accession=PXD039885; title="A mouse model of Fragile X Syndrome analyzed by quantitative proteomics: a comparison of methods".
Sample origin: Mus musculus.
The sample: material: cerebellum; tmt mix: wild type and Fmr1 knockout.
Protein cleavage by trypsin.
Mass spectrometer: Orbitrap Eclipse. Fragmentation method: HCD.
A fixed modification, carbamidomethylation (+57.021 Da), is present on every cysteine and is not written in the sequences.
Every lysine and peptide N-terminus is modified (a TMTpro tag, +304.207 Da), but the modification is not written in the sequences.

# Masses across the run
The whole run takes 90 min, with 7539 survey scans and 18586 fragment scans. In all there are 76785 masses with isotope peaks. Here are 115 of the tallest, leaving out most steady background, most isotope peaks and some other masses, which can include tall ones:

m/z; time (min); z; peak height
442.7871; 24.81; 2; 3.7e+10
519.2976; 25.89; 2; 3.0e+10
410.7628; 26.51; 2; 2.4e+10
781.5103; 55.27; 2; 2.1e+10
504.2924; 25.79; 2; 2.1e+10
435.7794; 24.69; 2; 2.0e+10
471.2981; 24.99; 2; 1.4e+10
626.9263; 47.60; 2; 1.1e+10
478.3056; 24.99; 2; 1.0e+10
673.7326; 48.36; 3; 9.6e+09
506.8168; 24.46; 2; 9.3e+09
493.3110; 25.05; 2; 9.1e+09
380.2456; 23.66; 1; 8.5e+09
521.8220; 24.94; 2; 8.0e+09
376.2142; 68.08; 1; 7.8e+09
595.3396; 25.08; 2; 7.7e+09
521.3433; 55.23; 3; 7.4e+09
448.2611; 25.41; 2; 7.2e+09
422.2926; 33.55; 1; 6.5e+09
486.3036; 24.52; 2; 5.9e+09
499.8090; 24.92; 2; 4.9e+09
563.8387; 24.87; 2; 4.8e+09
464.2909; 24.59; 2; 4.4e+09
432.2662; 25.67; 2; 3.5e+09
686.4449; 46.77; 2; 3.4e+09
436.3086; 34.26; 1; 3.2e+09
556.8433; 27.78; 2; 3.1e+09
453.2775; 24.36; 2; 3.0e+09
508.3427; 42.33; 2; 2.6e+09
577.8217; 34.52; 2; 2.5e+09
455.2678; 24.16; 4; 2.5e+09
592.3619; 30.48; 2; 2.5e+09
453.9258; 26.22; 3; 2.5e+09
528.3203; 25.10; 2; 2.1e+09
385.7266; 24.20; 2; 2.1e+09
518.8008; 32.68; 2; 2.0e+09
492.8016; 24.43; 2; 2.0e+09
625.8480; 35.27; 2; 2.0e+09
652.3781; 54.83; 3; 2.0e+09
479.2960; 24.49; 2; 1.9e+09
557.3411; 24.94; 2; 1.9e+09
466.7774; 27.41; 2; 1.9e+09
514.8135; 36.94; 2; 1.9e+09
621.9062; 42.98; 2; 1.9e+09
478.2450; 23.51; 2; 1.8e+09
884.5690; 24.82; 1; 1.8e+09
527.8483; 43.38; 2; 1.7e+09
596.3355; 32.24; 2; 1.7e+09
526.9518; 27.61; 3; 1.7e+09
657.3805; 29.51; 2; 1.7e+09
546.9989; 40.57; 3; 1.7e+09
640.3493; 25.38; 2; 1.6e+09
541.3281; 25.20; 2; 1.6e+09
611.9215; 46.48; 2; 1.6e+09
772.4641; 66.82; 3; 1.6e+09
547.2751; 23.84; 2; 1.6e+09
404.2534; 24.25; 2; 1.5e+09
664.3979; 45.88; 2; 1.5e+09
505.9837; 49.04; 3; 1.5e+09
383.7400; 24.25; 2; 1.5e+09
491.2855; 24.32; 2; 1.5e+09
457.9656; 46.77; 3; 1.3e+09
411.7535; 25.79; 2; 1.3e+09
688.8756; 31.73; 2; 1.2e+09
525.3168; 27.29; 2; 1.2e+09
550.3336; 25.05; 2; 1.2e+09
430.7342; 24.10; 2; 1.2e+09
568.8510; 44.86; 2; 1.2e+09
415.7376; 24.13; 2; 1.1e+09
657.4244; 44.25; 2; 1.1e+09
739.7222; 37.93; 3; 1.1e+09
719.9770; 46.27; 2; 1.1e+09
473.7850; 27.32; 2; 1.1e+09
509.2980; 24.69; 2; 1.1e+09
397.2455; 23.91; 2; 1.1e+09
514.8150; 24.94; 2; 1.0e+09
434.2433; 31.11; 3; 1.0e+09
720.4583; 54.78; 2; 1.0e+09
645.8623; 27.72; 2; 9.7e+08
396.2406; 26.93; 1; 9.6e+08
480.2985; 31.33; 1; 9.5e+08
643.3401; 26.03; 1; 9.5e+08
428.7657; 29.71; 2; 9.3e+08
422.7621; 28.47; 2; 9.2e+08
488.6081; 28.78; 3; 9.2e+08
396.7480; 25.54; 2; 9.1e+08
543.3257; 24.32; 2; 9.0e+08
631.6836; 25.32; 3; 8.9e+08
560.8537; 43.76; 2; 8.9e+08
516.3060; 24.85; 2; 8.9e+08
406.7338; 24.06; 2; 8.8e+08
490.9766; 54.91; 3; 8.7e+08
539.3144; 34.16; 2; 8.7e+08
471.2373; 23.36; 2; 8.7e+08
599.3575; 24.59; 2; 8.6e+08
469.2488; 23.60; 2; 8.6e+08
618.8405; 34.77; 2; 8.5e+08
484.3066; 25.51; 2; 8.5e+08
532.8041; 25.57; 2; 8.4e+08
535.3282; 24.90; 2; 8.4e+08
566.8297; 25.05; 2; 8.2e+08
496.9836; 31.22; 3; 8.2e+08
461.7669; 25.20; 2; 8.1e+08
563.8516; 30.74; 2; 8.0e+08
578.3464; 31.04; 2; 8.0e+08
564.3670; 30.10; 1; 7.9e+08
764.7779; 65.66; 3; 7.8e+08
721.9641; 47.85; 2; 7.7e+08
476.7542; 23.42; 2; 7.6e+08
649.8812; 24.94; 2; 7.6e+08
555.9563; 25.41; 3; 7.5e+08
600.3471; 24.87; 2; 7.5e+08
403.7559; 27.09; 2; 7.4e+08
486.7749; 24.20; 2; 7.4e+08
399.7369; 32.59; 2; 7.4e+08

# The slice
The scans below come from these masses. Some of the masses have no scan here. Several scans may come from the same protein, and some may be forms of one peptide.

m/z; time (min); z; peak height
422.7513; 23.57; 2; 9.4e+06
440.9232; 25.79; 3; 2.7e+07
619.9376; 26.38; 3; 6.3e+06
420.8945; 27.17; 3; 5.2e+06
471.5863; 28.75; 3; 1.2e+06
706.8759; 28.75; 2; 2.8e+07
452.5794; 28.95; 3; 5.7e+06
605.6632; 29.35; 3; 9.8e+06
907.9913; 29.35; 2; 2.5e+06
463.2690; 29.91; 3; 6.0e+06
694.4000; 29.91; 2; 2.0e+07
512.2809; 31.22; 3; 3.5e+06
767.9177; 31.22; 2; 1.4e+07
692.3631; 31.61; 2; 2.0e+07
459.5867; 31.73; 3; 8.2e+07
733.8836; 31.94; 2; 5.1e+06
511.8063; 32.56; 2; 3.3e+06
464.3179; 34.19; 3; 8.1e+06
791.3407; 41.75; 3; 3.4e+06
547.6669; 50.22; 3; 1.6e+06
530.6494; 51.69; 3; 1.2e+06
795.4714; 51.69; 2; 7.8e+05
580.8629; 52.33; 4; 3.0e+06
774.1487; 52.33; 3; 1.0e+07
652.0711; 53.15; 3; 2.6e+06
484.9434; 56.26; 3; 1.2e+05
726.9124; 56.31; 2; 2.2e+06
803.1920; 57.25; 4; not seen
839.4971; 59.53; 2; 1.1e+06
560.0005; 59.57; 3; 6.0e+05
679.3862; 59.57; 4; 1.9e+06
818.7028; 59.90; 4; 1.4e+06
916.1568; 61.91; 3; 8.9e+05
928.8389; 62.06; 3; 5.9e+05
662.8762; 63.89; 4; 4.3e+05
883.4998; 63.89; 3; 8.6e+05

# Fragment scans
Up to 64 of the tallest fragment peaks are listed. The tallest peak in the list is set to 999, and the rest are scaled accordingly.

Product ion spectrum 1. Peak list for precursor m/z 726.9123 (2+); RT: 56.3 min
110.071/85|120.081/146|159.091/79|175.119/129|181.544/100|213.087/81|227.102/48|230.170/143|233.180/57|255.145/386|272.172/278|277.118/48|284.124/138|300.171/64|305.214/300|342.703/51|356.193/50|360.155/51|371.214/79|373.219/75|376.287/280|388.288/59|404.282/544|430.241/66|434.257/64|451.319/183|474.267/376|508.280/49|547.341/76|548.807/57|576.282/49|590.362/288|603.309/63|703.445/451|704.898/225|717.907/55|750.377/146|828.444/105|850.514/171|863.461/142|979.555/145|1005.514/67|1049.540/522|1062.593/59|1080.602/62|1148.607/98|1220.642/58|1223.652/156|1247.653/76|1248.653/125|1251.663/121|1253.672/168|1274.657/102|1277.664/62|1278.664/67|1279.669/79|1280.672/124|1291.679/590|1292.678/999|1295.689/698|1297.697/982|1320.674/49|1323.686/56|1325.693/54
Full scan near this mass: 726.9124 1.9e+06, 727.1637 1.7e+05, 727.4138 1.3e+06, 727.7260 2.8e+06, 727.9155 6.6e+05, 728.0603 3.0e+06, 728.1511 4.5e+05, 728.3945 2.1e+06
Best hit: VWLFETTPR, 0.99
Protein: Lysophospholipid acyltransferase 5 (Lpcat3, Q91V01)
Interpreted peaks:
m/z 120.081: Imm-F
m/z 159.091: Imm-W
m/z 175.119: y1
m/z 255.145: y2-NH3
m/z 272.172: y2
m/z 305.214: tag ion
m/z 356.193: y3-NH3
m/z 373.219: y3
m/z 376.287: a1
m/z 404.282: b1
m/z 474.267: y4
m/z 576.282: internal-WLFE
m/z 590.362: b2
m/z 603.309: y5
m/z 703.445: b3
m/z 717.907: parent-H2O++
m/z 750.377: y6
m/z 850.514: b4
m/z 863.461: y7
m/z 979.555: b5
m/z 1049.540: y8
m/z 1062.593: b6-H2O
m/z 1080.602: b6

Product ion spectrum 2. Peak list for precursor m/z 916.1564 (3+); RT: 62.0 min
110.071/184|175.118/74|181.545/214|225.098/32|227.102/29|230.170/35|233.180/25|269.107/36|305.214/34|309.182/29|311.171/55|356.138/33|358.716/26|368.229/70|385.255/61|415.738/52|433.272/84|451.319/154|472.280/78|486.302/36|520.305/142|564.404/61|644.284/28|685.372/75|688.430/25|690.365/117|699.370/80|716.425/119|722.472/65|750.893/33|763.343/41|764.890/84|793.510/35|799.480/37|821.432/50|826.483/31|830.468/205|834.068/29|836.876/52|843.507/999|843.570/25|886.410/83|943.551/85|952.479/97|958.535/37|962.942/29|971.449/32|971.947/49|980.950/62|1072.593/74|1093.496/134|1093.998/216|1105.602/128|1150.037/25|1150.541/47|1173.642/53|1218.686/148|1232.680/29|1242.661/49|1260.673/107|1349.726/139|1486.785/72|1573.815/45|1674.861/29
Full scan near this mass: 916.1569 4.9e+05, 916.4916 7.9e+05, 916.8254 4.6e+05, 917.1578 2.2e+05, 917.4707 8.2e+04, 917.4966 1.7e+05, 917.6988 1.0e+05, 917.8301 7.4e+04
Best hit: QSPVNIETSHMIFDPFLTPLR, 0.99
Protein: Carbonic anhydrase-related protein 10 (Ca10, P61215)
Interpreted peaks:
m/z 110.071: Imm-H
m/z 175.118: y1
m/z 225.098: internal-SH
m/z 269.107: internal-HM
m/z 305.214: tag ion
m/z 311.171: internal-PVN
m/z 356.138: internal-SHM
m/z 368.229: y3-NH3
m/z 385.255: y3
m/z 433.272: b1
m/z 486.302: y4
m/z 520.305: b2
m/z 688.430: a4
m/z 690.365: b10-H2O++
m/z 699.370: b10++
m/z 716.425: b4
m/z 764.890: b11++
m/z 821.432: b12++
m/z 826.483: y7-NH3
m/z 830.468: b5
m/z 843.507: y7
m/z 943.551: b6
m/z 952.479: b14++
m/z 958.535: y8
m/z 1072.593: b7
m/z 1105.602: y9
m/z 1173.642: b8
m/z 1218.686: y10
m/z 1232.680: a9
m/z 1242.661: b9-H2O
m/z 1260.673: b9
m/z 1349.726: y11
m/z 1486.785: y12
m/z 1573.815: y13
m/z 1674.861: y14

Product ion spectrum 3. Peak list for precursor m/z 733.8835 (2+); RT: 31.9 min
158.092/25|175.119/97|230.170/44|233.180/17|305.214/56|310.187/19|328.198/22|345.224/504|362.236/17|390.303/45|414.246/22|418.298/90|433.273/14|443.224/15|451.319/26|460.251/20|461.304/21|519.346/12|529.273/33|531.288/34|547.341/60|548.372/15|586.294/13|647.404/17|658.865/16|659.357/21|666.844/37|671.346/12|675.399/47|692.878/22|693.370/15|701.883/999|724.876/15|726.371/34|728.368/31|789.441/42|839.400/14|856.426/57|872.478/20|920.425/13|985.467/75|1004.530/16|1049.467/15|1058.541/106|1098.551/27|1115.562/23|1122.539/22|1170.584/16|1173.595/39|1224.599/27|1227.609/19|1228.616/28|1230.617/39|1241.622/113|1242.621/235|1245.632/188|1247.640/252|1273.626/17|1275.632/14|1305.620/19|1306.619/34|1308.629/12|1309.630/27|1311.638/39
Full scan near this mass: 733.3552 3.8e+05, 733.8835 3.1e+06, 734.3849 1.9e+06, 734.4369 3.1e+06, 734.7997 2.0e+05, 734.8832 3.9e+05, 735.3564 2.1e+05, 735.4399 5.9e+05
Best hit: LEQGGM[+15.9949]ADGLR, 0.99
Protein: U4/U6.U5 tri-snRNP-associated protein 1 (Sart1, Q9Z315)
Interpreted peaks:
m/z 158.092: y1-NH3
m/z 175.119: y1
m/z 305.214: tag ion
m/z 328.198: y3-NH3
m/z 345.224: y3
m/z 390.303: a1
m/z 418.298: b1
m/z 443.224: y4-NH3
m/z 460.251: y4
m/z 519.346: a2
m/z 531.288: y5
m/z 547.341: b2
m/z 647.404: a3
m/z 671.346: y7-CH4SO
m/z 675.399: b3
m/z 701.883: parent-CH4SO++
m/z 724.876: parent-H2O++
m/z 728.368: y8-CH4SO
m/z 789.441: b5
m/z 856.426: y9-CH4SO
m/z 872.478: b6-CH4SO
m/z 920.425: y9
m/z 985.467: y10-CH4SO
m/z 1049.467: y10
m/z 1058.541: b8-CH4SO
m/z 1115.562: b9-CH4SO
m/z 1122.539: b8

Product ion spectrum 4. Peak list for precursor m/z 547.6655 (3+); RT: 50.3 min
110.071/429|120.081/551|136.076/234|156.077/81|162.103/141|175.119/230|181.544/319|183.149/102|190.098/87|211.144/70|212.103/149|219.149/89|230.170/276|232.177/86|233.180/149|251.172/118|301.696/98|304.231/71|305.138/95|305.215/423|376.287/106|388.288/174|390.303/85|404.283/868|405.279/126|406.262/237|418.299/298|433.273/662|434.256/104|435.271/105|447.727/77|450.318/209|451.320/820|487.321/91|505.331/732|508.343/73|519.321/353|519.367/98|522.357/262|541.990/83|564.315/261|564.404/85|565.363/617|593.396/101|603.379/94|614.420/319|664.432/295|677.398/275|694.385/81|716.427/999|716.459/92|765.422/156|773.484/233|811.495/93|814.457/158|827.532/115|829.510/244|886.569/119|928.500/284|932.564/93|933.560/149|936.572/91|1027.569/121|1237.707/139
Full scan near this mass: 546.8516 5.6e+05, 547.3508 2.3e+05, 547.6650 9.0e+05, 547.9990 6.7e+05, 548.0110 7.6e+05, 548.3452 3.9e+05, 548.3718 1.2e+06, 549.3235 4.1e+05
Best hit: VPIVNHLEFLR, 0.99
Protein: E3 ubiquitin-protein ligase HUWE1 (Huwe1, Q7TMY8)
Interpreted peaks:
m/z 110.071: Imm-H
m/z 120.081: Imm-F
m/z 175.119: y1
m/z 305.215: tag ion
m/z 376.287: a1
m/z 404.283: b1
m/z 435.271: y3
m/z 541.990: parent-NH3+++
m/z 564.315: y4
m/z 614.420: b3
m/z 677.398: y5
m/z 814.457: y6
m/z 827.532: b5
m/z 928.500: y7
m/z 1027.569: y8
m/z 1237.707: y10

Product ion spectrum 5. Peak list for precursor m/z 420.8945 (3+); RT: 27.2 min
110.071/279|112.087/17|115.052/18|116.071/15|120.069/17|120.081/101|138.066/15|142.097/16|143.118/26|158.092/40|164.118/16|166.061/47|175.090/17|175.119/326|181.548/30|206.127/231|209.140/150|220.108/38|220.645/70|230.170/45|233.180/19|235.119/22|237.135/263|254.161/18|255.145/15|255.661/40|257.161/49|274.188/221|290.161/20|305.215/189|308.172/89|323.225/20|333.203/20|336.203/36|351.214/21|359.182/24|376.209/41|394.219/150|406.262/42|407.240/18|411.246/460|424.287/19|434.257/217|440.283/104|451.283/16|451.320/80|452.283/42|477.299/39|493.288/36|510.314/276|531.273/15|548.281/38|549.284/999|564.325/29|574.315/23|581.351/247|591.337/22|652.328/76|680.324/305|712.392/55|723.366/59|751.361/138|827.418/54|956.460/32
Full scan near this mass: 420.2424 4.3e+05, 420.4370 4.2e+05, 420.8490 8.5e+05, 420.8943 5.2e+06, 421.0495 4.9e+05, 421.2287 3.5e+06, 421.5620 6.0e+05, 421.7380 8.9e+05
Best hit: EDMAVHVR, 0.99
Protein: E3 ubiquitin-protein ligase HUWE1 (Huwe1, Q7TMY8)
Interpreted peaks:
m/z 110.071: Imm-H
m/z 112.087: Imm-R-NH3
m/z 158.092: y1-NH3
m/z 175.119: y1
m/z 206.127: y3++
m/z 209.140: internal-VH-CO
m/z 237.135: internal-VH
m/z 255.661: y4++
m/z 257.161: y2-NH3
m/z 274.188: y2
m/z 305.215: tag ion
m/z 308.172: internal-AVH
m/z 336.203: internal-VHV
m/z 394.219: y3-NH3
m/z 406.262: a1
m/z 407.240: internal-AVHV
m/z 411.246: y3
m/z 434.257: b1
m/z 493.288: y4-NH3
m/z 510.314: y4
m/z 531.273: b2-H2O
m/z 549.284: b2
m/z 564.325: y5-NH3
m/z 581.351: y5
m/z 652.328: a3
m/z 680.324: b3
m/z 712.392: y6
m/z 723.366: a4
m/z 751.361: b4
m/z 827.418: y7

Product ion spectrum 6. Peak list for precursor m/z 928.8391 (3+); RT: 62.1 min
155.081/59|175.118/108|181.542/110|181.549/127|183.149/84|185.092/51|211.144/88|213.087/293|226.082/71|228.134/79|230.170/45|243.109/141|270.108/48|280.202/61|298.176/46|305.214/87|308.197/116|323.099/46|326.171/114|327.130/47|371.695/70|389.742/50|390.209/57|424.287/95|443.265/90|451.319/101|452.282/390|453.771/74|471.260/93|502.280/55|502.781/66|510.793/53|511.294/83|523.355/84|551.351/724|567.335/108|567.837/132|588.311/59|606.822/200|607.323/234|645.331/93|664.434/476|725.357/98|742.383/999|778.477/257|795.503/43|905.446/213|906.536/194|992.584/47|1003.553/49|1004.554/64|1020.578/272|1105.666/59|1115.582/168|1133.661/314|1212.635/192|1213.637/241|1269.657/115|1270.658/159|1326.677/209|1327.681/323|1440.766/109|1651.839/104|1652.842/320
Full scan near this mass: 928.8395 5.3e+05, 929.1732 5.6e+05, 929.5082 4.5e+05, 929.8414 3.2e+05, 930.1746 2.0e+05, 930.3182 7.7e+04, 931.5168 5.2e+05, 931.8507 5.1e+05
Best hit: FVLNQNLPDLGGPPLYPGPTGSAR, 0.99
Protein: KN motif and ankyrin repeat domain-containing protein 3 (Kank3, Q9Z1P7)
Interpreted peaks:
m/z 155.081: internal-GP
m/z 175.118: y1
m/z 183.149: internal-LP-CO
m/z 185.092: internal-PD-CO
m/z 211.144: internal-LP
m/z 213.087: internal-PD
m/z 228.134: internal-LN
m/z 243.109: internal-NQ
m/z 305.214: tag ion
m/z 308.197: internal-PPL
m/z 326.171: internal-LPD
m/z 371.695: y8++
m/z 390.209: y4
m/z 424.287: a1
m/z 452.282: b1
m/z 471.260: internal-PPLY
m/z 523.355: a2
m/z 551.351: b2
m/z 588.311: y6
m/z 606.822: y12++
m/z 607.323: y12++ isotope
m/z 645.331: y7
m/z 664.434: b3
m/z 725.357: y8-NH3
m/z 742.383: y8
m/z 778.477: b4
m/z 905.446: y9
m/z 906.536: b5
m/z 992.584: a6
m/z 1003.553: b6-NH3
m/z 1020.578: b6
m/z 1105.666: a7
m/z 1115.582: y11
m/z 1133.661: b7
m/z 1212.635: y12
m/z 1213.637: y12 isotope
m/z 1269.657: y13
m/z 1270.658: y13 isotope
m/z 1326.677: y14
m/z 1327.681: y14 isotope
m/z 1651.839: y17

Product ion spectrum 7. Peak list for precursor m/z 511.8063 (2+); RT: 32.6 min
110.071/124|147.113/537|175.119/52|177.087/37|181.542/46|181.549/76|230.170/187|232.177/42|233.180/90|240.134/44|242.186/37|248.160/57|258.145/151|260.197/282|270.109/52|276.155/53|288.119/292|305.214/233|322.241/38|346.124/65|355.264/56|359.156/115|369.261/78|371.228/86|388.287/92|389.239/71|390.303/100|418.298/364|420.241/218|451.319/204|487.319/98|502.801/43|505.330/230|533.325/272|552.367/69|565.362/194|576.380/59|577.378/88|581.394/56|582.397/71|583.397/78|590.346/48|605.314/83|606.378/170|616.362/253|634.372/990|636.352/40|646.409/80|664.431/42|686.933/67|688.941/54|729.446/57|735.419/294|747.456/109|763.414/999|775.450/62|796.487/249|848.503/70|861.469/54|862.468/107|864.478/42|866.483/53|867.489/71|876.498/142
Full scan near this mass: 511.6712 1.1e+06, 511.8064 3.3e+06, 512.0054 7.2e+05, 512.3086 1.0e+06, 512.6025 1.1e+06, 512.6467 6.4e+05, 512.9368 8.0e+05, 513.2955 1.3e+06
Best hit: LSELGLS, 0.65
Interpreted peaks:
m/z 258.145: y3-H2O
m/z 276.155: y3
m/z 305.214: tag ion
m/z 371.228: y4-H2O
m/z 389.239: y4
m/z 390.303: a1
m/z 418.298: b1
m/z 487.319: b2-H2O
m/z 502.801: parent-H2O++
m/z 505.330: b2
m/z 605.314: y6
m/z 606.378: a3
m/z 616.362: b3-H2O
m/z 634.372: b3
m/z 729.446: b4-H2O
m/z 747.456: b4

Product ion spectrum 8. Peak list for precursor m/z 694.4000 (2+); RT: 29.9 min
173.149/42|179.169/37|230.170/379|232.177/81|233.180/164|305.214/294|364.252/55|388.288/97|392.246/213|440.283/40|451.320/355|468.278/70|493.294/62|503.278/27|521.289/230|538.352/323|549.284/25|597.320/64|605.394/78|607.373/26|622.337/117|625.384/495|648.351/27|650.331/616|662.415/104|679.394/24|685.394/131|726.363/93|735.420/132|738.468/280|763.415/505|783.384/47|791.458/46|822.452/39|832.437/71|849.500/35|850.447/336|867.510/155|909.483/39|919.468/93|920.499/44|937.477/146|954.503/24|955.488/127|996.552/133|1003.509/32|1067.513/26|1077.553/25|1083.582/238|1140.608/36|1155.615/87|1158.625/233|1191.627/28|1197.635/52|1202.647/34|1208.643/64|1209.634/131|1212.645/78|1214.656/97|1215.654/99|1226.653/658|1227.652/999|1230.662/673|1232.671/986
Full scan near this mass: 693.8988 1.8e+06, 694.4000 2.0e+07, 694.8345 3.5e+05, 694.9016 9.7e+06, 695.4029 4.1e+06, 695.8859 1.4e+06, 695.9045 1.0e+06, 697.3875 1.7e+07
Best hit: SEELSSK, 0.99
Protein: Liprin-alpha 4 (Ppfia4, B8QI36)
Interpreted peaks:
m/z 305.214: tag ion
m/z 364.252: a1
m/z 392.246: b1
m/z 451.320: y1
m/z 493.294: a2
m/z 503.278: b2-H2O
m/z 521.289: b2
m/z 538.352: y2
m/z 607.373: y3-H2O
m/z 622.337: a3
m/z 625.384: y3
m/z 650.331: b3
m/z 685.394: parent-H2O++
m/z 735.420: a4
m/z 738.468: y4
m/z 763.415: b4
m/z 822.452: a5
m/z 832.437: b5-H2O
m/z 849.500: y5-H2O
m/z 850.447: b5
m/z 867.510: y5
m/z 909.483: a6
m/z 919.468: b6-H2O
m/z 937.477: b6
m/z 996.552: y6

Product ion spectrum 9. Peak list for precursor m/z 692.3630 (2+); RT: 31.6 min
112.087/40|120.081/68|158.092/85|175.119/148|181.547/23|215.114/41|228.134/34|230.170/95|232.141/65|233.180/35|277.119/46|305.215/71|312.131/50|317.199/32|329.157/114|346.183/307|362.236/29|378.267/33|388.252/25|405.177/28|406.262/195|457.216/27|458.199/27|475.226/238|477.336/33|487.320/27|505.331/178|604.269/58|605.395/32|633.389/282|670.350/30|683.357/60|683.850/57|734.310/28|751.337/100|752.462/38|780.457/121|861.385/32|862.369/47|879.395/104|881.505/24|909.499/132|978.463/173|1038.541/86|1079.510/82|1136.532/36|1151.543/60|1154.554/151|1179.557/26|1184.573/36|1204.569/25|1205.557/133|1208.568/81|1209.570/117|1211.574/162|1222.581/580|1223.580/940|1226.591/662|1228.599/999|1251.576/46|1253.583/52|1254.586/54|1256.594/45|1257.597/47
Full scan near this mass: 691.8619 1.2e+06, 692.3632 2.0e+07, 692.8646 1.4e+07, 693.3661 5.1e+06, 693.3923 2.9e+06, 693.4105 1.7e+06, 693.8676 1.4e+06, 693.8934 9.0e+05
Best hit: TVQFEENGR, 0.99
Protein: T-complex protein 1 subunit gamma (Cct3, P80318)
Interpreted peaks:
m/z 112.087: Imm-R-NH3
m/z 120.081: Imm-F
m/z 158.092: y1-NH3
m/z 175.119: y1
m/z 215.114: y2-NH3
m/z 232.141: y2
m/z 305.215: tag ion
m/z 329.157: y3-NH3
m/z 346.183: y3
m/z 378.267: a1
m/z 405.177: internal-QFE
m/z 406.262: b1
m/z 457.216: y4-H2O
m/z 458.199: y4-NH3
m/z 475.226: y4
m/z 477.336: a2
m/z 487.320: b2-H2O
m/z 505.331: b2
m/z 604.269: y5
m/z 605.395: a3
m/z 633.389: b3
m/z 683.357: parent-H2O++
m/z 683.850: parent-NH3++
m/z 734.310: y6-NH3
m/z 751.337: y6
m/z 752.462: a4
m/z 780.457: b4
m/z 861.385: y7-H2O
m/z 862.369: y7-NH3
m/z 879.395: y7
m/z 881.505: a5
m/z 909.499: b5
m/z 978.463: y8
m/z 1038.541: b6

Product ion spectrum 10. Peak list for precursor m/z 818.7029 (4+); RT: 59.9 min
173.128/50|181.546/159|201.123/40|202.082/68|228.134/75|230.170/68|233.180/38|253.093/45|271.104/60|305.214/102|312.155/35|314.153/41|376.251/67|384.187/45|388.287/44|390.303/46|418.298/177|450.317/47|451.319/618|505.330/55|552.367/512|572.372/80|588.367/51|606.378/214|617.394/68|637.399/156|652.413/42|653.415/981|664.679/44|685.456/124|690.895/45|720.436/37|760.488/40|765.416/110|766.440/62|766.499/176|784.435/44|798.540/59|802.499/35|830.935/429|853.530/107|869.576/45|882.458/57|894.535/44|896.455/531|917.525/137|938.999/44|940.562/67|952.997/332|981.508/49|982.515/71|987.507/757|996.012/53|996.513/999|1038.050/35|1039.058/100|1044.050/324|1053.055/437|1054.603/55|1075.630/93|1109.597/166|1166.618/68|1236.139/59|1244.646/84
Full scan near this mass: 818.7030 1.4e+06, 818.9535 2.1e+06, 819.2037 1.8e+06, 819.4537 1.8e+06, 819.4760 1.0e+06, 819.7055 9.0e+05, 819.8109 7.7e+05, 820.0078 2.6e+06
Best hit: ISTPVDVNNREMMLSIINSSITTK, 0.99
Protein: T-complex protein 1 subunit gamma (Cct3, P80318)
Interpreted peaks:
m/z 173.128: internal-LS-CO
m/z 201.123: internal-LS
m/z 202.082: internal-NS
m/z 228.134: internal-IN
m/z 305.214: tag ion
m/z 312.155: internal-PVD
m/z 390.303: a1
m/z 418.298: b1
m/z 451.319: y1
m/z 505.330: b2
m/z 552.367: y2
m/z 588.367: b3-H2O
m/z 606.378: b3
m/z 653.415: y3
m/z 765.416: b11++
m/z 766.499: y4
m/z 802.499: b5
m/z 830.935: b12++
m/z 853.530: y5
m/z 896.455: b13++
m/z 917.525: b6
m/z 940.562: y6
m/z 952.997: b14++
m/z 987.507: b15-H2O++
m/z 996.513: b15++
m/z 1044.050: b16-H2O++
m/z 1053.055: b16++
m/z 1054.603: y7
m/z 1109.597: b17++
m/z 1166.618: b18++
m/z 1244.646: b20-H2O++

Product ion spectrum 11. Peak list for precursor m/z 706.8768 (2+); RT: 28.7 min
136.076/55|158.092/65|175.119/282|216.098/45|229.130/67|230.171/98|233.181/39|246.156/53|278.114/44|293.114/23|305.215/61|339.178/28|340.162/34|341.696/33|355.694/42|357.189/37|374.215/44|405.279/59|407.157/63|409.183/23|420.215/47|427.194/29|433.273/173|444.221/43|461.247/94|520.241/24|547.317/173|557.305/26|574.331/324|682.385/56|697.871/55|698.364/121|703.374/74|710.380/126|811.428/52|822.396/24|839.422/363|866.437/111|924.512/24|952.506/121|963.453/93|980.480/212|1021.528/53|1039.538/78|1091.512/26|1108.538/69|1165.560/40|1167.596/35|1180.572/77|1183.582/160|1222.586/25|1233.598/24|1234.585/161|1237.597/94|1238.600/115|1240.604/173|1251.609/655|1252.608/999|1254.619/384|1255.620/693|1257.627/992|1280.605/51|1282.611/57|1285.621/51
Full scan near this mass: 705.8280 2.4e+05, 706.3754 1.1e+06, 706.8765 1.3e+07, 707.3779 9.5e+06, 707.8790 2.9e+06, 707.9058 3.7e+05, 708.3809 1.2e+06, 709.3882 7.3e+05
Best hit: QNYELSQAR, 0.99
Protein: Liprin-alpha 4 (Ppfia4, B8QI36)
Interpreted peaks:
m/z 136.076: Imm-Y
m/z 158.092: y1-NH3
m/z 175.119: y1
m/z 229.130: y2-NH3
m/z 246.156: y2
m/z 305.215: tag ion
m/z 357.189: y3-NH3
m/z 374.215: y3
m/z 405.279: a1
m/z 407.157: internal-NYE
m/z 433.273: b1
m/z 444.221: y4-NH3
m/z 461.247: y4
m/z 520.241: internal-NYEL
m/z 547.317: b2
m/z 557.305: y5-NH3
m/z 574.331: y5
m/z 682.385: a3
m/z 697.871: parent-H2O++
m/z 698.364: parent-NH3++
m/z 703.374: y6
m/z 710.380: b3
m/z 811.428: a4
m/z 822.396: b4-NH3
m/z 839.422: b4
m/z 866.437: y7
m/z 924.512: a5
m/z 952.506: b5
m/z 963.453: y8-NH3
m/z 980.480: y8
m/z 1021.528: b6-H2O
m/z 1039.538: b6
m/z 1167.596: b7

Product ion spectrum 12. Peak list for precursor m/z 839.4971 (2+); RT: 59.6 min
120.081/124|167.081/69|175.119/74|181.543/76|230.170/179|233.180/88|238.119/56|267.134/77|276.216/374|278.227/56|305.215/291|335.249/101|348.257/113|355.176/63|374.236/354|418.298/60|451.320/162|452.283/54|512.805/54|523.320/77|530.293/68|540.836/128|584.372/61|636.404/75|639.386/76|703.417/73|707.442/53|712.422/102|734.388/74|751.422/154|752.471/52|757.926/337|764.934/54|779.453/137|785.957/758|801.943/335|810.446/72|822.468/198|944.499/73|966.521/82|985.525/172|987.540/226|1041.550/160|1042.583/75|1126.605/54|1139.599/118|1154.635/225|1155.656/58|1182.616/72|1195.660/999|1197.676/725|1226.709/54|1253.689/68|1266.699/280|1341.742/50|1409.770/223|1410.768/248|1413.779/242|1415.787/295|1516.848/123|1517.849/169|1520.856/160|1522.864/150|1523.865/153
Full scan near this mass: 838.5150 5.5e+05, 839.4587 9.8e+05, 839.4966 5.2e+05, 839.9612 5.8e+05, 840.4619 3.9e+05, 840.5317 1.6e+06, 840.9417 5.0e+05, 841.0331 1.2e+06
Best hit: FAISENPLITLR, 0.90
Protein: Disintegrin and metalloproteinase domain-containing protein 22 (Adam22, Q9R1V6)
Interpreted peaks:
m/z 120.081: Imm-F
m/z 175.119: y1
m/z 305.215: tag ion
m/z 452.283: b1
m/z 523.320: b2
m/z 636.404: b3
m/z 966.521: b6
m/z 1042.583: y9
m/z 1226.709: y11

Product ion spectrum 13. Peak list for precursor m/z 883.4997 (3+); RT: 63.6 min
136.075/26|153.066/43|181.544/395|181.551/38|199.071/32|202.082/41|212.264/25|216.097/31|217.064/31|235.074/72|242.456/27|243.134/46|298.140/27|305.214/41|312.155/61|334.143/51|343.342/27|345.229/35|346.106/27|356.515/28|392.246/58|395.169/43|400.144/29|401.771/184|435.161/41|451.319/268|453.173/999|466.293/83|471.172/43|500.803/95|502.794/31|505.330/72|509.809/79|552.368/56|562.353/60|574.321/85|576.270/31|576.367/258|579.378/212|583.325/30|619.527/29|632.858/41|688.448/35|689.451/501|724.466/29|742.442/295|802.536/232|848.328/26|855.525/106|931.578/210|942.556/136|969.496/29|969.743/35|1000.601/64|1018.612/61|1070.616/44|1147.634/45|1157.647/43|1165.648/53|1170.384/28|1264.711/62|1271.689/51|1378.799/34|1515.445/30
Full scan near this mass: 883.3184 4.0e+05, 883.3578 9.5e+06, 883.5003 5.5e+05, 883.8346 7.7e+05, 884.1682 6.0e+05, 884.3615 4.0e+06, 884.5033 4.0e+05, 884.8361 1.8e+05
Best hit: SLAILESM[+15.9949]VLNSQSLYQK, 0.99
Protein: Engulfment and cell motility protein 2 (Elmo2, Q8BHL5)
Interpreted peaks:
m/z 136.075: Imm-Y
m/z 202.082: internal-NS
m/z 216.097: internal-SQ
m/z 217.064: internal-SM[+15.9949]-H2O
m/z 235.074: internal-SM[+15.9949]
m/z 243.134: internal-LE
m/z 305.214: tag ion
m/z 334.143: internal-SM[+15.9949]V
m/z 392.246: b1
m/z 451.319: y1
m/z 505.330: b2
m/z 562.353: y2-NH3
m/z 576.367: b3
m/z 579.378: y2
m/z 689.451: b4
m/z 742.442: y3
m/z 802.536: b5
m/z 855.525: y4
m/z 931.578: b6
m/z 942.556: y5
m/z 1000.601: b7-H2O
m/z 1018.612: b7
m/z 1070.616: y6
m/z 1147.634: b8-H2O
m/z 1157.647: y7
m/z 1165.648: b8
m/z 1264.711: b9
m/z 1271.689: y8

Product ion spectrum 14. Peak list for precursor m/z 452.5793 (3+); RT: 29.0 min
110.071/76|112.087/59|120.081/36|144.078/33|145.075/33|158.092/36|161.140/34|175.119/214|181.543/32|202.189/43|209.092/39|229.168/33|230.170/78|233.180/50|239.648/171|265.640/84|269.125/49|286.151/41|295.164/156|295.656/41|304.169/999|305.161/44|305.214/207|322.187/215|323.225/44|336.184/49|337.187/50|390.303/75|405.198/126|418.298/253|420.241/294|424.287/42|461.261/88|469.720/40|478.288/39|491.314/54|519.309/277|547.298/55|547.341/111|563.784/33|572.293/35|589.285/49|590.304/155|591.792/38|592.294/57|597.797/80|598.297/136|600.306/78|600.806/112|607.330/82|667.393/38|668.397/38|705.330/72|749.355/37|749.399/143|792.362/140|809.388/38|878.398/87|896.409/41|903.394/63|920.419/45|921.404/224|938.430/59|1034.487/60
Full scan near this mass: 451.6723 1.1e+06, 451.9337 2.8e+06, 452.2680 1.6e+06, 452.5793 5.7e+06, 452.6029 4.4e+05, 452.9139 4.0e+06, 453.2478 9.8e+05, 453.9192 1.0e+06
Best hit: LESDERFR, 0.99
Protein: Peroxiredoxin-4 (Prdx4, O08807)
Interpreted peaks:
m/z 112.087: Imm-R-NH3
m/z 120.081: Imm-F
m/z 158.092: y1-NH3
m/z 175.119: y1
m/z 239.648: y3++
m/z 286.151: internal-ER
m/z 295.164: y4-H2O++
m/z 295.656: y4-NH3++
m/z 304.169: y4++
m/z 305.161: y2-NH3
m/z 305.214: tag ion
m/z 322.187: y2
m/z 390.303: a1
m/z 405.198: y6++
m/z 418.298: b1
m/z 461.261: y3-NH3
m/z 469.720: y7++
m/z 478.288: y3
m/z 547.341: b2
m/z 590.304: y4-NH3
m/z 607.330: y4
m/z 705.330: y5-NH3
m/z 749.399: b4
m/z 792.362: y6-NH3
m/z 809.388: y6
m/z 920.419: y7-H2O
m/z 921.404: y7-NH3
m/z 938.430: y7

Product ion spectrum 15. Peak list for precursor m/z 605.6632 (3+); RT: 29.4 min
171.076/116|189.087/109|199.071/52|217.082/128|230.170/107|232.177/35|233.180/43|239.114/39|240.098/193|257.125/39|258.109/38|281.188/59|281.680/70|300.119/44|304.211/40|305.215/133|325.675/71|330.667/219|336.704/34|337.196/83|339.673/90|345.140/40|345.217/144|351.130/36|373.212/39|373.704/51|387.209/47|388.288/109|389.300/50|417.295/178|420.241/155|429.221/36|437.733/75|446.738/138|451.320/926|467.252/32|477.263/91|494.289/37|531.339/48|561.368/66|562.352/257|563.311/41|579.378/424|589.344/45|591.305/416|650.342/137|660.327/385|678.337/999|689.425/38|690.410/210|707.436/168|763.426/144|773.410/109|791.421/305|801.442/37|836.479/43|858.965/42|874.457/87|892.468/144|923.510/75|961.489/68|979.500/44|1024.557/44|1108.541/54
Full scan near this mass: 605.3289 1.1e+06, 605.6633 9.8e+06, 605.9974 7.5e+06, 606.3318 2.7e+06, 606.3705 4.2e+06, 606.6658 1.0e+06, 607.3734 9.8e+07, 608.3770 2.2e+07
Best hit: DGNSLTSEQQK, 0.99
Protein: Lysophospholipid acyltransferase 5 (Lpcat3, Q91V01)
Interpreted peaks:
m/z 171.076: internal-TS-H2O
m/z 189.087: internal-TS
m/z 199.071: internal-SE-H2O
m/z 217.082: internal-SE
m/z 240.098: internal-EQ-H2O
m/z 257.125: internal-QQ
m/z 258.109: internal-EQ
m/z 281.680: y2-NH3++
m/z 305.215: tag ion
m/z 345.140: internal-SEQ
m/z 420.241: b1
m/z 451.320: y1
m/z 477.263: b2
m/z 561.368: y2-H2O
m/z 562.352: y2-NH3
m/z 563.311: a3
m/z 579.378: y2
m/z 591.305: b3
m/z 650.342: a4
m/z 660.327: b4-H2O
m/z 678.337: b4
m/z 689.425: y3-H2O
m/z 690.410: y3-NH3
m/z 707.436: y3
m/z 763.426: a5
m/z 773.410: b5-H2O
m/z 791.421: b5
m/z 836.479: y4
m/z 874.457: b6-H2O
m/z 892.468: b6
m/z 923.510: y5
m/z 961.489: b7-H2O
m/z 979.500: b7
m/z 1024.557: y6
m/z 1108.541: b8

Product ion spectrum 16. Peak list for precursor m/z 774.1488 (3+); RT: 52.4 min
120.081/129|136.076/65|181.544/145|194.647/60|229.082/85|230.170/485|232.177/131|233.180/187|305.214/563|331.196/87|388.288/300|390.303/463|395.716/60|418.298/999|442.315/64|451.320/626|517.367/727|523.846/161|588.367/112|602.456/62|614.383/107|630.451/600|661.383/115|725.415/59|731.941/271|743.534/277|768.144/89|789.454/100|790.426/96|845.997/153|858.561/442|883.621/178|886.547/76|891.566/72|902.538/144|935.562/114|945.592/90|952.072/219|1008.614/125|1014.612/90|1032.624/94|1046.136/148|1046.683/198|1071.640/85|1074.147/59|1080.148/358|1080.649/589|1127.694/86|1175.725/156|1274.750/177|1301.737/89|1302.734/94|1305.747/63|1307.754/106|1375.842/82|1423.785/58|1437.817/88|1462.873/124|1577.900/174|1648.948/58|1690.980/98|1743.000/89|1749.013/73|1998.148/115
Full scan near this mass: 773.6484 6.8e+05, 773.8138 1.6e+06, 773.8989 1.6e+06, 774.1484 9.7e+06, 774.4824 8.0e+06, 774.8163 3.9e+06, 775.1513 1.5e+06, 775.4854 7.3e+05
Best hit: IVLLDSSLEYKK, 0.99
Protein: T-complex protein 1 subunit gamma (Cct3, P80318)
Interpreted peaks:
m/z 136.076: Imm-Y
m/z 305.214: tag ion
m/z 390.303: a1
m/z 418.298: b1
m/z 442.315: y2++
m/z 451.320: y1
m/z 517.367: b2
m/z 523.846: y3++
m/z 588.367: y4++
m/z 602.456: a3
m/z 630.451: b3
m/z 725.415: internal-EYK
m/z 731.941: y7++
m/z 743.534: b4
m/z 768.144: parent-H2O+++
m/z 789.454: y8++
m/z 845.997: y9++
m/z 858.561: b5
m/z 883.621: y2
m/z 902.538: y10++
m/z 935.562: b11++
m/z 945.592: b6
m/z 952.072: y11++
m/z 1014.612: b7-H2O
m/z 1032.624: b7
m/z 1046.683: y3
m/z 1127.694: b8-H2O
m/z 1175.725: y4
m/z 1274.750: b9
m/z 1375.842: y6
m/z 1437.817: b10
m/z 1462.873: y7
m/z 1577.900: y8
m/z 1690.980: y9

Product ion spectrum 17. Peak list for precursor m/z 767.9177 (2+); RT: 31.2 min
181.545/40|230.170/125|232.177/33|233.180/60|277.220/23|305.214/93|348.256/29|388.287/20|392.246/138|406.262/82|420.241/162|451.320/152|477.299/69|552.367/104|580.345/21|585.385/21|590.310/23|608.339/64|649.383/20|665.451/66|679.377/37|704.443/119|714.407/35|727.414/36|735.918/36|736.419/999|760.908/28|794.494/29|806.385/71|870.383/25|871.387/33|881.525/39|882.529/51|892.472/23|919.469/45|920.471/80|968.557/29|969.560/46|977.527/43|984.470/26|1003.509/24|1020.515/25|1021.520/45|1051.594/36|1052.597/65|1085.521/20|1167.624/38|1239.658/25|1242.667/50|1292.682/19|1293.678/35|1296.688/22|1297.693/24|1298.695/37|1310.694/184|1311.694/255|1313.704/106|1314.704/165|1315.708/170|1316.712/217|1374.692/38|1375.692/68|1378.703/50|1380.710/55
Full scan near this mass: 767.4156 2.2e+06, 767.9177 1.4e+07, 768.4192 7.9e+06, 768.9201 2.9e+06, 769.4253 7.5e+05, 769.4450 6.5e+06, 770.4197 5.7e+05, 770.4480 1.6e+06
Best hit: DM[+15.9949]SSELTK, 0.99
Protein: Engulfment and cell motility protein 2 (Elmo2, Q8BHL5)
Interpreted peaks:
m/z 305.214: tag ion
m/z 392.246: a1
m/z 420.241: b1
m/z 451.320: y1
m/z 552.367: y2
m/z 590.310: b3-CH4SO
m/z 665.451: y3
m/z 735.918: parent-CH4SO++
m/z 794.494: y4
m/z 806.385: b5-CH4SO
m/z 870.383: b5
m/z 881.525: y5
m/z 919.469: b6-CH4SO
m/z 968.557: y6
m/z 1020.515: b7-CH4SO
m/z 1051.594: y7-CH4SO

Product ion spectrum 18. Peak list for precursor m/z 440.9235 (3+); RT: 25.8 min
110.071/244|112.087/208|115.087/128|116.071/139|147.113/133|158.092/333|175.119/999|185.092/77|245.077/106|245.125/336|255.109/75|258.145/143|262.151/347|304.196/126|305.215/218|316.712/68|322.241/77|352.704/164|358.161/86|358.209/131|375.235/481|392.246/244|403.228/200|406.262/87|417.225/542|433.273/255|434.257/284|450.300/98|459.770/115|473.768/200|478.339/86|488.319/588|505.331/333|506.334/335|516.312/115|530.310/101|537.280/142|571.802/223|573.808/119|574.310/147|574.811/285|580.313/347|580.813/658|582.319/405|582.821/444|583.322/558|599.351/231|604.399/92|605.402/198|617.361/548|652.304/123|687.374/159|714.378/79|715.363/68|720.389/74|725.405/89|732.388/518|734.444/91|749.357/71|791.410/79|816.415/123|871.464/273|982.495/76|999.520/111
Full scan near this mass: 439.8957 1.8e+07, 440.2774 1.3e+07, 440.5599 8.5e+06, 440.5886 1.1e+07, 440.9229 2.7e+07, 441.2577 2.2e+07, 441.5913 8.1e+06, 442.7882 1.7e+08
Best hit: QRDELLSR, 0.99
Protein: Golgi SNAP receptor complex member 2 (Gosr2, O35166)
Interpreted peaks:
m/z 112.087: Imm-R-NH3
m/z 158.092: y1-NH3
m/z 175.119: y1
m/z 245.077: internal-DE
m/z 245.125: y2-NH3
m/z 262.151: y2
m/z 305.215: tag ion
m/z 352.704: b3++
m/z 358.161: internal-DEL
m/z 358.209: y3-NH3
m/z 375.235: y3
m/z 417.225: b4++
m/z 433.273: b1
m/z 473.768: b5++
m/z 488.319: y4
m/z 530.310: b6++
m/z 599.351: y5-H2O
m/z 617.361: y5
m/z 687.374: b3-NH3
m/z 714.378: y6-H2O
m/z 715.363: y6-NH3
m/z 732.388: y6
m/z 816.415: b4-NH3
m/z 871.464: y7-NH3

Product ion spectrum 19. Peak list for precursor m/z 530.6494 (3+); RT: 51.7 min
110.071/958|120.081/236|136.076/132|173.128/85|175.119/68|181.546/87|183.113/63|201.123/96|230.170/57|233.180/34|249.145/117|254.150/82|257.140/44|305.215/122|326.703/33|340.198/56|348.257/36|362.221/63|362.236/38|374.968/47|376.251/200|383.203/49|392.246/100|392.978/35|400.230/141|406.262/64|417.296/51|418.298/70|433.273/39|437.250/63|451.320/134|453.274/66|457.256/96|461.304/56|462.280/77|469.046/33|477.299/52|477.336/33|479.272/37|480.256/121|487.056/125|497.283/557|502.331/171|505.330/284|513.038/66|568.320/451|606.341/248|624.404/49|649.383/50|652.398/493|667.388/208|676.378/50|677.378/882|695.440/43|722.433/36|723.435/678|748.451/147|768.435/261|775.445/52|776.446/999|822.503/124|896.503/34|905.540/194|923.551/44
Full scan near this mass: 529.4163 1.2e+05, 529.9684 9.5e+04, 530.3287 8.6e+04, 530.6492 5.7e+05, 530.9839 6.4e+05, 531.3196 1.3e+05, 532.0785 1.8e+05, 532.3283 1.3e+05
Best hit: SLFAVTVAPPGAR, 0.99
Protein: Heterogeneous nuclear ribonucleoprotein U (Hnrnpu, Q8VEK3)
Interpreted peaks:
m/z 120.081: Imm-F
m/z 173.128: internal-VT-CO
m/z 175.119: y1
m/z 183.113: internal-VT-H2O
m/z 201.123: internal-VT
m/z 249.145: y5++
m/z 305.215: tag ion
m/z 383.203: y4-NH3
m/z 392.246: b1
m/z 400.230: y4
m/z 477.336: a2
m/z 480.256: y5-NH3
m/z 497.283: y5
m/z 505.330: b2
m/z 568.320: y6
m/z 624.404: a3
m/z 652.398: b3
m/z 667.388: y7
m/z 695.440: a4
m/z 723.435: b4
m/z 768.435: y8
m/z 822.503: b5
m/z 905.540: b6-H2O
m/z 923.551: b6

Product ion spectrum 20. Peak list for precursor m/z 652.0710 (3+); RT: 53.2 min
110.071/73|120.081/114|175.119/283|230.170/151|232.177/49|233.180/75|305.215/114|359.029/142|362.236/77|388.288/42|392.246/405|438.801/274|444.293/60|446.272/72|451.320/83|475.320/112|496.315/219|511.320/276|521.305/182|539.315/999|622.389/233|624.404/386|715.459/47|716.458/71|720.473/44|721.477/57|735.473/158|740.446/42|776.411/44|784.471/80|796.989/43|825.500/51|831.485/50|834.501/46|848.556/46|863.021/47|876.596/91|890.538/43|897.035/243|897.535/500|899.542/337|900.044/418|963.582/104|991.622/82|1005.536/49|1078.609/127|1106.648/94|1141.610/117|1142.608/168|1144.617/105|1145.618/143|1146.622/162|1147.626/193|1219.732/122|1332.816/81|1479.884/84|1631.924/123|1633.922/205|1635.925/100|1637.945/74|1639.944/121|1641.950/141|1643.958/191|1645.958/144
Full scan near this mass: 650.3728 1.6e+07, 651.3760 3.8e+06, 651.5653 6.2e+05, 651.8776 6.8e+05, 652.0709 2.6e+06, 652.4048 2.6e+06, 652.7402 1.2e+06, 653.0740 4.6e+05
Best hit: GLFIIDDKGVLR, 0.99
Protein: Peroxiredoxin-4 (Prdx4, O08807)
Interpreted peaks:
m/z 120.081: Imm-F
m/z 175.119: y1
m/z 305.215: tag ion
m/z 362.236: b1
m/z 438.801: y5++
m/z 444.293: y4
m/z 475.320: b2
m/z 496.315: y6++
m/z 622.389: b3
m/z 735.473: b4
m/z 740.446: y10++
m/z 784.471: b9++
m/z 796.989: y11++
m/z 848.556: b5
m/z 876.596: y5
m/z 963.582: b6
m/z 991.622: y6
m/z 1078.609: b7
m/z 1106.648: y7
m/z 1219.732: y8
m/z 1332.816: y9
m/z 1479.884: y10

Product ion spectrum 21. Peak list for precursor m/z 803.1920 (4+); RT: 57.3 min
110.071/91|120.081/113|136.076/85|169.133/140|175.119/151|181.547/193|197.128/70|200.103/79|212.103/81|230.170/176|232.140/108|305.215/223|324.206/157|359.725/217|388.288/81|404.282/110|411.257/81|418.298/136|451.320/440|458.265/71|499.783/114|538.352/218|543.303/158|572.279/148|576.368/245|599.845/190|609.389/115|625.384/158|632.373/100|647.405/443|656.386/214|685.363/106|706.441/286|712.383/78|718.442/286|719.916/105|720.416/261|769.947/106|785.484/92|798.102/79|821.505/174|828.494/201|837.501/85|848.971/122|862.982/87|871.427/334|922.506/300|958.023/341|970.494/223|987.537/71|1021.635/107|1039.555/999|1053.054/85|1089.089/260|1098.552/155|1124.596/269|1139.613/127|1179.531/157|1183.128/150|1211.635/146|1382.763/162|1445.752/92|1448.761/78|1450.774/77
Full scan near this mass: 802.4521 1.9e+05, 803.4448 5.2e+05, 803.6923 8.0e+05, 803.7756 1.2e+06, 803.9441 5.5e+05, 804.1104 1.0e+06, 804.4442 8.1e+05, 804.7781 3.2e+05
Best hit: SAIELTKMLCEILQVGELPNEGR picked at isotope +1, 0.90
Protein: Engulfment and cell motility protein 2 (Elmo2, Q8BHL5)
Interpreted peaks:
m/z 175.119: y1
m/z 232.140: y2
m/z 305.215: tag ion
m/z 572.279: y5
m/z 576.368: b3
m/z 685.363: y6
m/z 871.427: y8
m/z 970.494: y9
m/z 1098.552: y10
m/z 1211.635: y11

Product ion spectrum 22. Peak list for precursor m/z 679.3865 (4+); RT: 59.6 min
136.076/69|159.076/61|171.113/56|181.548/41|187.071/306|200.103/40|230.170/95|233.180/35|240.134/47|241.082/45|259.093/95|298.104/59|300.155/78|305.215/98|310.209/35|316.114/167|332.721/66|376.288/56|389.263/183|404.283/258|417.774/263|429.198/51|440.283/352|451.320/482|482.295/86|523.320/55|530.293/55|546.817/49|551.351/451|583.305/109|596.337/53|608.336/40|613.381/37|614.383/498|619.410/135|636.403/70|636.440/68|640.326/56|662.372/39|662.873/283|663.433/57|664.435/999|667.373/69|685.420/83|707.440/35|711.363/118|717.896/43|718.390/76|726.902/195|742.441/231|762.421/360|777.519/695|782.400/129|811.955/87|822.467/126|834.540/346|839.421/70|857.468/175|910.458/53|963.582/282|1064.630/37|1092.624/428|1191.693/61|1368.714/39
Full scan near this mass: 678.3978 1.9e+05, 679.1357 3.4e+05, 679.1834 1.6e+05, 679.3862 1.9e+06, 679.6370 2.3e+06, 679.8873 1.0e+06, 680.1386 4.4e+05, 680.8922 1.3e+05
Best hit: no reliable match

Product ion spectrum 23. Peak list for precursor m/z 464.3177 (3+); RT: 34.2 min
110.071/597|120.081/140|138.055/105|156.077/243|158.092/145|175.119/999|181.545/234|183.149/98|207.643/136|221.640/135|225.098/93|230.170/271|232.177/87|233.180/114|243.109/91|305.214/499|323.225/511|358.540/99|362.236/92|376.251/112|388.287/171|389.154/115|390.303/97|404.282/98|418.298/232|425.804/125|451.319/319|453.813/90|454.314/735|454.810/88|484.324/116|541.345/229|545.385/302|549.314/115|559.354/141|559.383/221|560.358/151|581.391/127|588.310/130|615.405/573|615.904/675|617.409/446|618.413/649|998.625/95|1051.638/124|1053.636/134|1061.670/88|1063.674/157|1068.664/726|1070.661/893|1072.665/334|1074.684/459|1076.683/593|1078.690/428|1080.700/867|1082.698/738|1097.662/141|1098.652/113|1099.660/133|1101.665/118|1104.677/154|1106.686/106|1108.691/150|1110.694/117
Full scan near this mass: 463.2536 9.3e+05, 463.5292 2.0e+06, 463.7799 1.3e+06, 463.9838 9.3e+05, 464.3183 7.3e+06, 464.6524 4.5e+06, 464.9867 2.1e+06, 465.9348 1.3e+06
Best hit: LKGPLVR, 0.98
Protein: Uncharacterized protein KIAA0513 (Kiaa0513, Q8R0A7)
Interpreted peaks:
m/z 158.092: y1-NH3
m/z 175.119: y1
m/z 305.214: tag ion
m/z 390.303: a1
m/z 418.298: b1
m/z 425.804: b2++
m/z 454.314: b3++
m/z 484.324: y4
m/z 541.345: y5
m/z 559.383: b5++

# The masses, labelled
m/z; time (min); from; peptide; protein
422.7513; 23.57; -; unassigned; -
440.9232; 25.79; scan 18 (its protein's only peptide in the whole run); QRDELLSR; Gosr2 (rests on one peptide)
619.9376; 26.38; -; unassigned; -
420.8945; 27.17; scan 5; EDMAVHVR; Huwe1
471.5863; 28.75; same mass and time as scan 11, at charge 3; QNYELSQAR; Ppfia4
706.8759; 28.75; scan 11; QNYELSQAR; Ppfia4
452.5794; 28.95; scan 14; LESDERFR; Prdx4
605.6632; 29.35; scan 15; DGNSLTSEQQK; Lpcat3
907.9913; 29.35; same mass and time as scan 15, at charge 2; DGNSLTSEQQK; Lpcat3
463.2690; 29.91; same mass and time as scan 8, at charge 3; SEELSSK; Ppfia4
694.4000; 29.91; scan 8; SEELSSK; Ppfia4
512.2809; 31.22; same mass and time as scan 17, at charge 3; DM[+15.9949]SSELTK; Elmo2
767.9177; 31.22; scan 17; DM[+15.9949]SSELTK; Elmo2
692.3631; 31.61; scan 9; TVQFEENGR; Cct3
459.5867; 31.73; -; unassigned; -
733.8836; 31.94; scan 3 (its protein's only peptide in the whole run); LEQGGM[+15.9949]ADGLR; Sart1 (rests on one peptide)
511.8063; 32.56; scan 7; LSELGLS (uncertain); -
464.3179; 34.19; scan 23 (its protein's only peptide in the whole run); LKGPLVR; Kiaa0513 (rests on one peptide)
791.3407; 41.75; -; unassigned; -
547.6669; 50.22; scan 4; VPIVNHLEFLR; Huwe1
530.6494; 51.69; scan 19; SLFAVTVAPPGAR; Hnrnpu
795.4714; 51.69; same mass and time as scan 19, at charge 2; SLFAVTVAPPGAR; Hnrnpu
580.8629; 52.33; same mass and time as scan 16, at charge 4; IVLLDSSLEYKK; Cct3
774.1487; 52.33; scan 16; IVLLDSSLEYKK; Cct3
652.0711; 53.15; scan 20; GLFIIDDKGVLR; Prdx4
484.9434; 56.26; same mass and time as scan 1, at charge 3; VWLFETTPR; Lpcat3
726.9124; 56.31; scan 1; VWLFETTPR; Lpcat3
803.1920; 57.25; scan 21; SAIELTKMLCEILQVGELPNEGR picked at isotope +1; Elmo2
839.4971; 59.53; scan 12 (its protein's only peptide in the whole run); FAISENPLITLR; Adam22 (rests on one peptide)
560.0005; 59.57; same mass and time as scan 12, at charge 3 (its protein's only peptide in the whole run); FAISENPLITLR; Adam22 (rests on one peptide)
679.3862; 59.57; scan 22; unassigned; -
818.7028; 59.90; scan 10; ISTPVDVNNREMMLSIINSSITTK; Cct3
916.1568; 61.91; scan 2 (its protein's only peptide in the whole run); QSPVNIETSHMIFDPFLTPLR; Ca10 (rests on one peptide)
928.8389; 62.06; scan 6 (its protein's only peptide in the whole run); FVLNQNLPDLGGPPLYPGPTGSAR; Kank3 (rests on one peptide)
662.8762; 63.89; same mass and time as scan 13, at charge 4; SLAILESM[+15.9949]VLNSQSLYQK; Elmo2
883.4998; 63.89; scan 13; SLAILESM[+15.9949]VLNSQSLYQK; Elmo2

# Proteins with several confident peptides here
- Scans 1 and 15: 2 peptides of Lysophospholipid acyltransferase 5 (Lpcat3, Q91V01). These scans cover residues 165-175 and 321-329 of its 487 residues.
- Scans 4 and 5: 2 peptides of E3 ubiquitin-protein ligase HUWE1 (Huwe1, Q7TMY8). These scans cover residues 2672-2682 and 4018-4025 of its 4377 residues.
- Scans 8 and 11: 2 peptides of Liprin-alpha 4 (Ppfia4, B8QI36). These scans cover residues 238-246 and 273-279 of its 1187 residues.
- Scans 9, 10 and 16: 3 peptides of T-complex protein 1 subunit gamma (Cct3, P80318). These scans cover residues 140-163, 182-190 and 238-249 of its 545 residues.
- Scans 13, 17 and 21: 3 peptides of Engulfment and cell motility protein 2 (Elmo2, Q8BHL5). These scans cover residues 193-210, 421-443 and 681-688 of its 732 residues.
- Scans 14 and 20: 2 peptides of Peroxiredoxin-4 (Prdx4, O08807). These scans cover residues 41-48 and 204-215 of its 274 residues.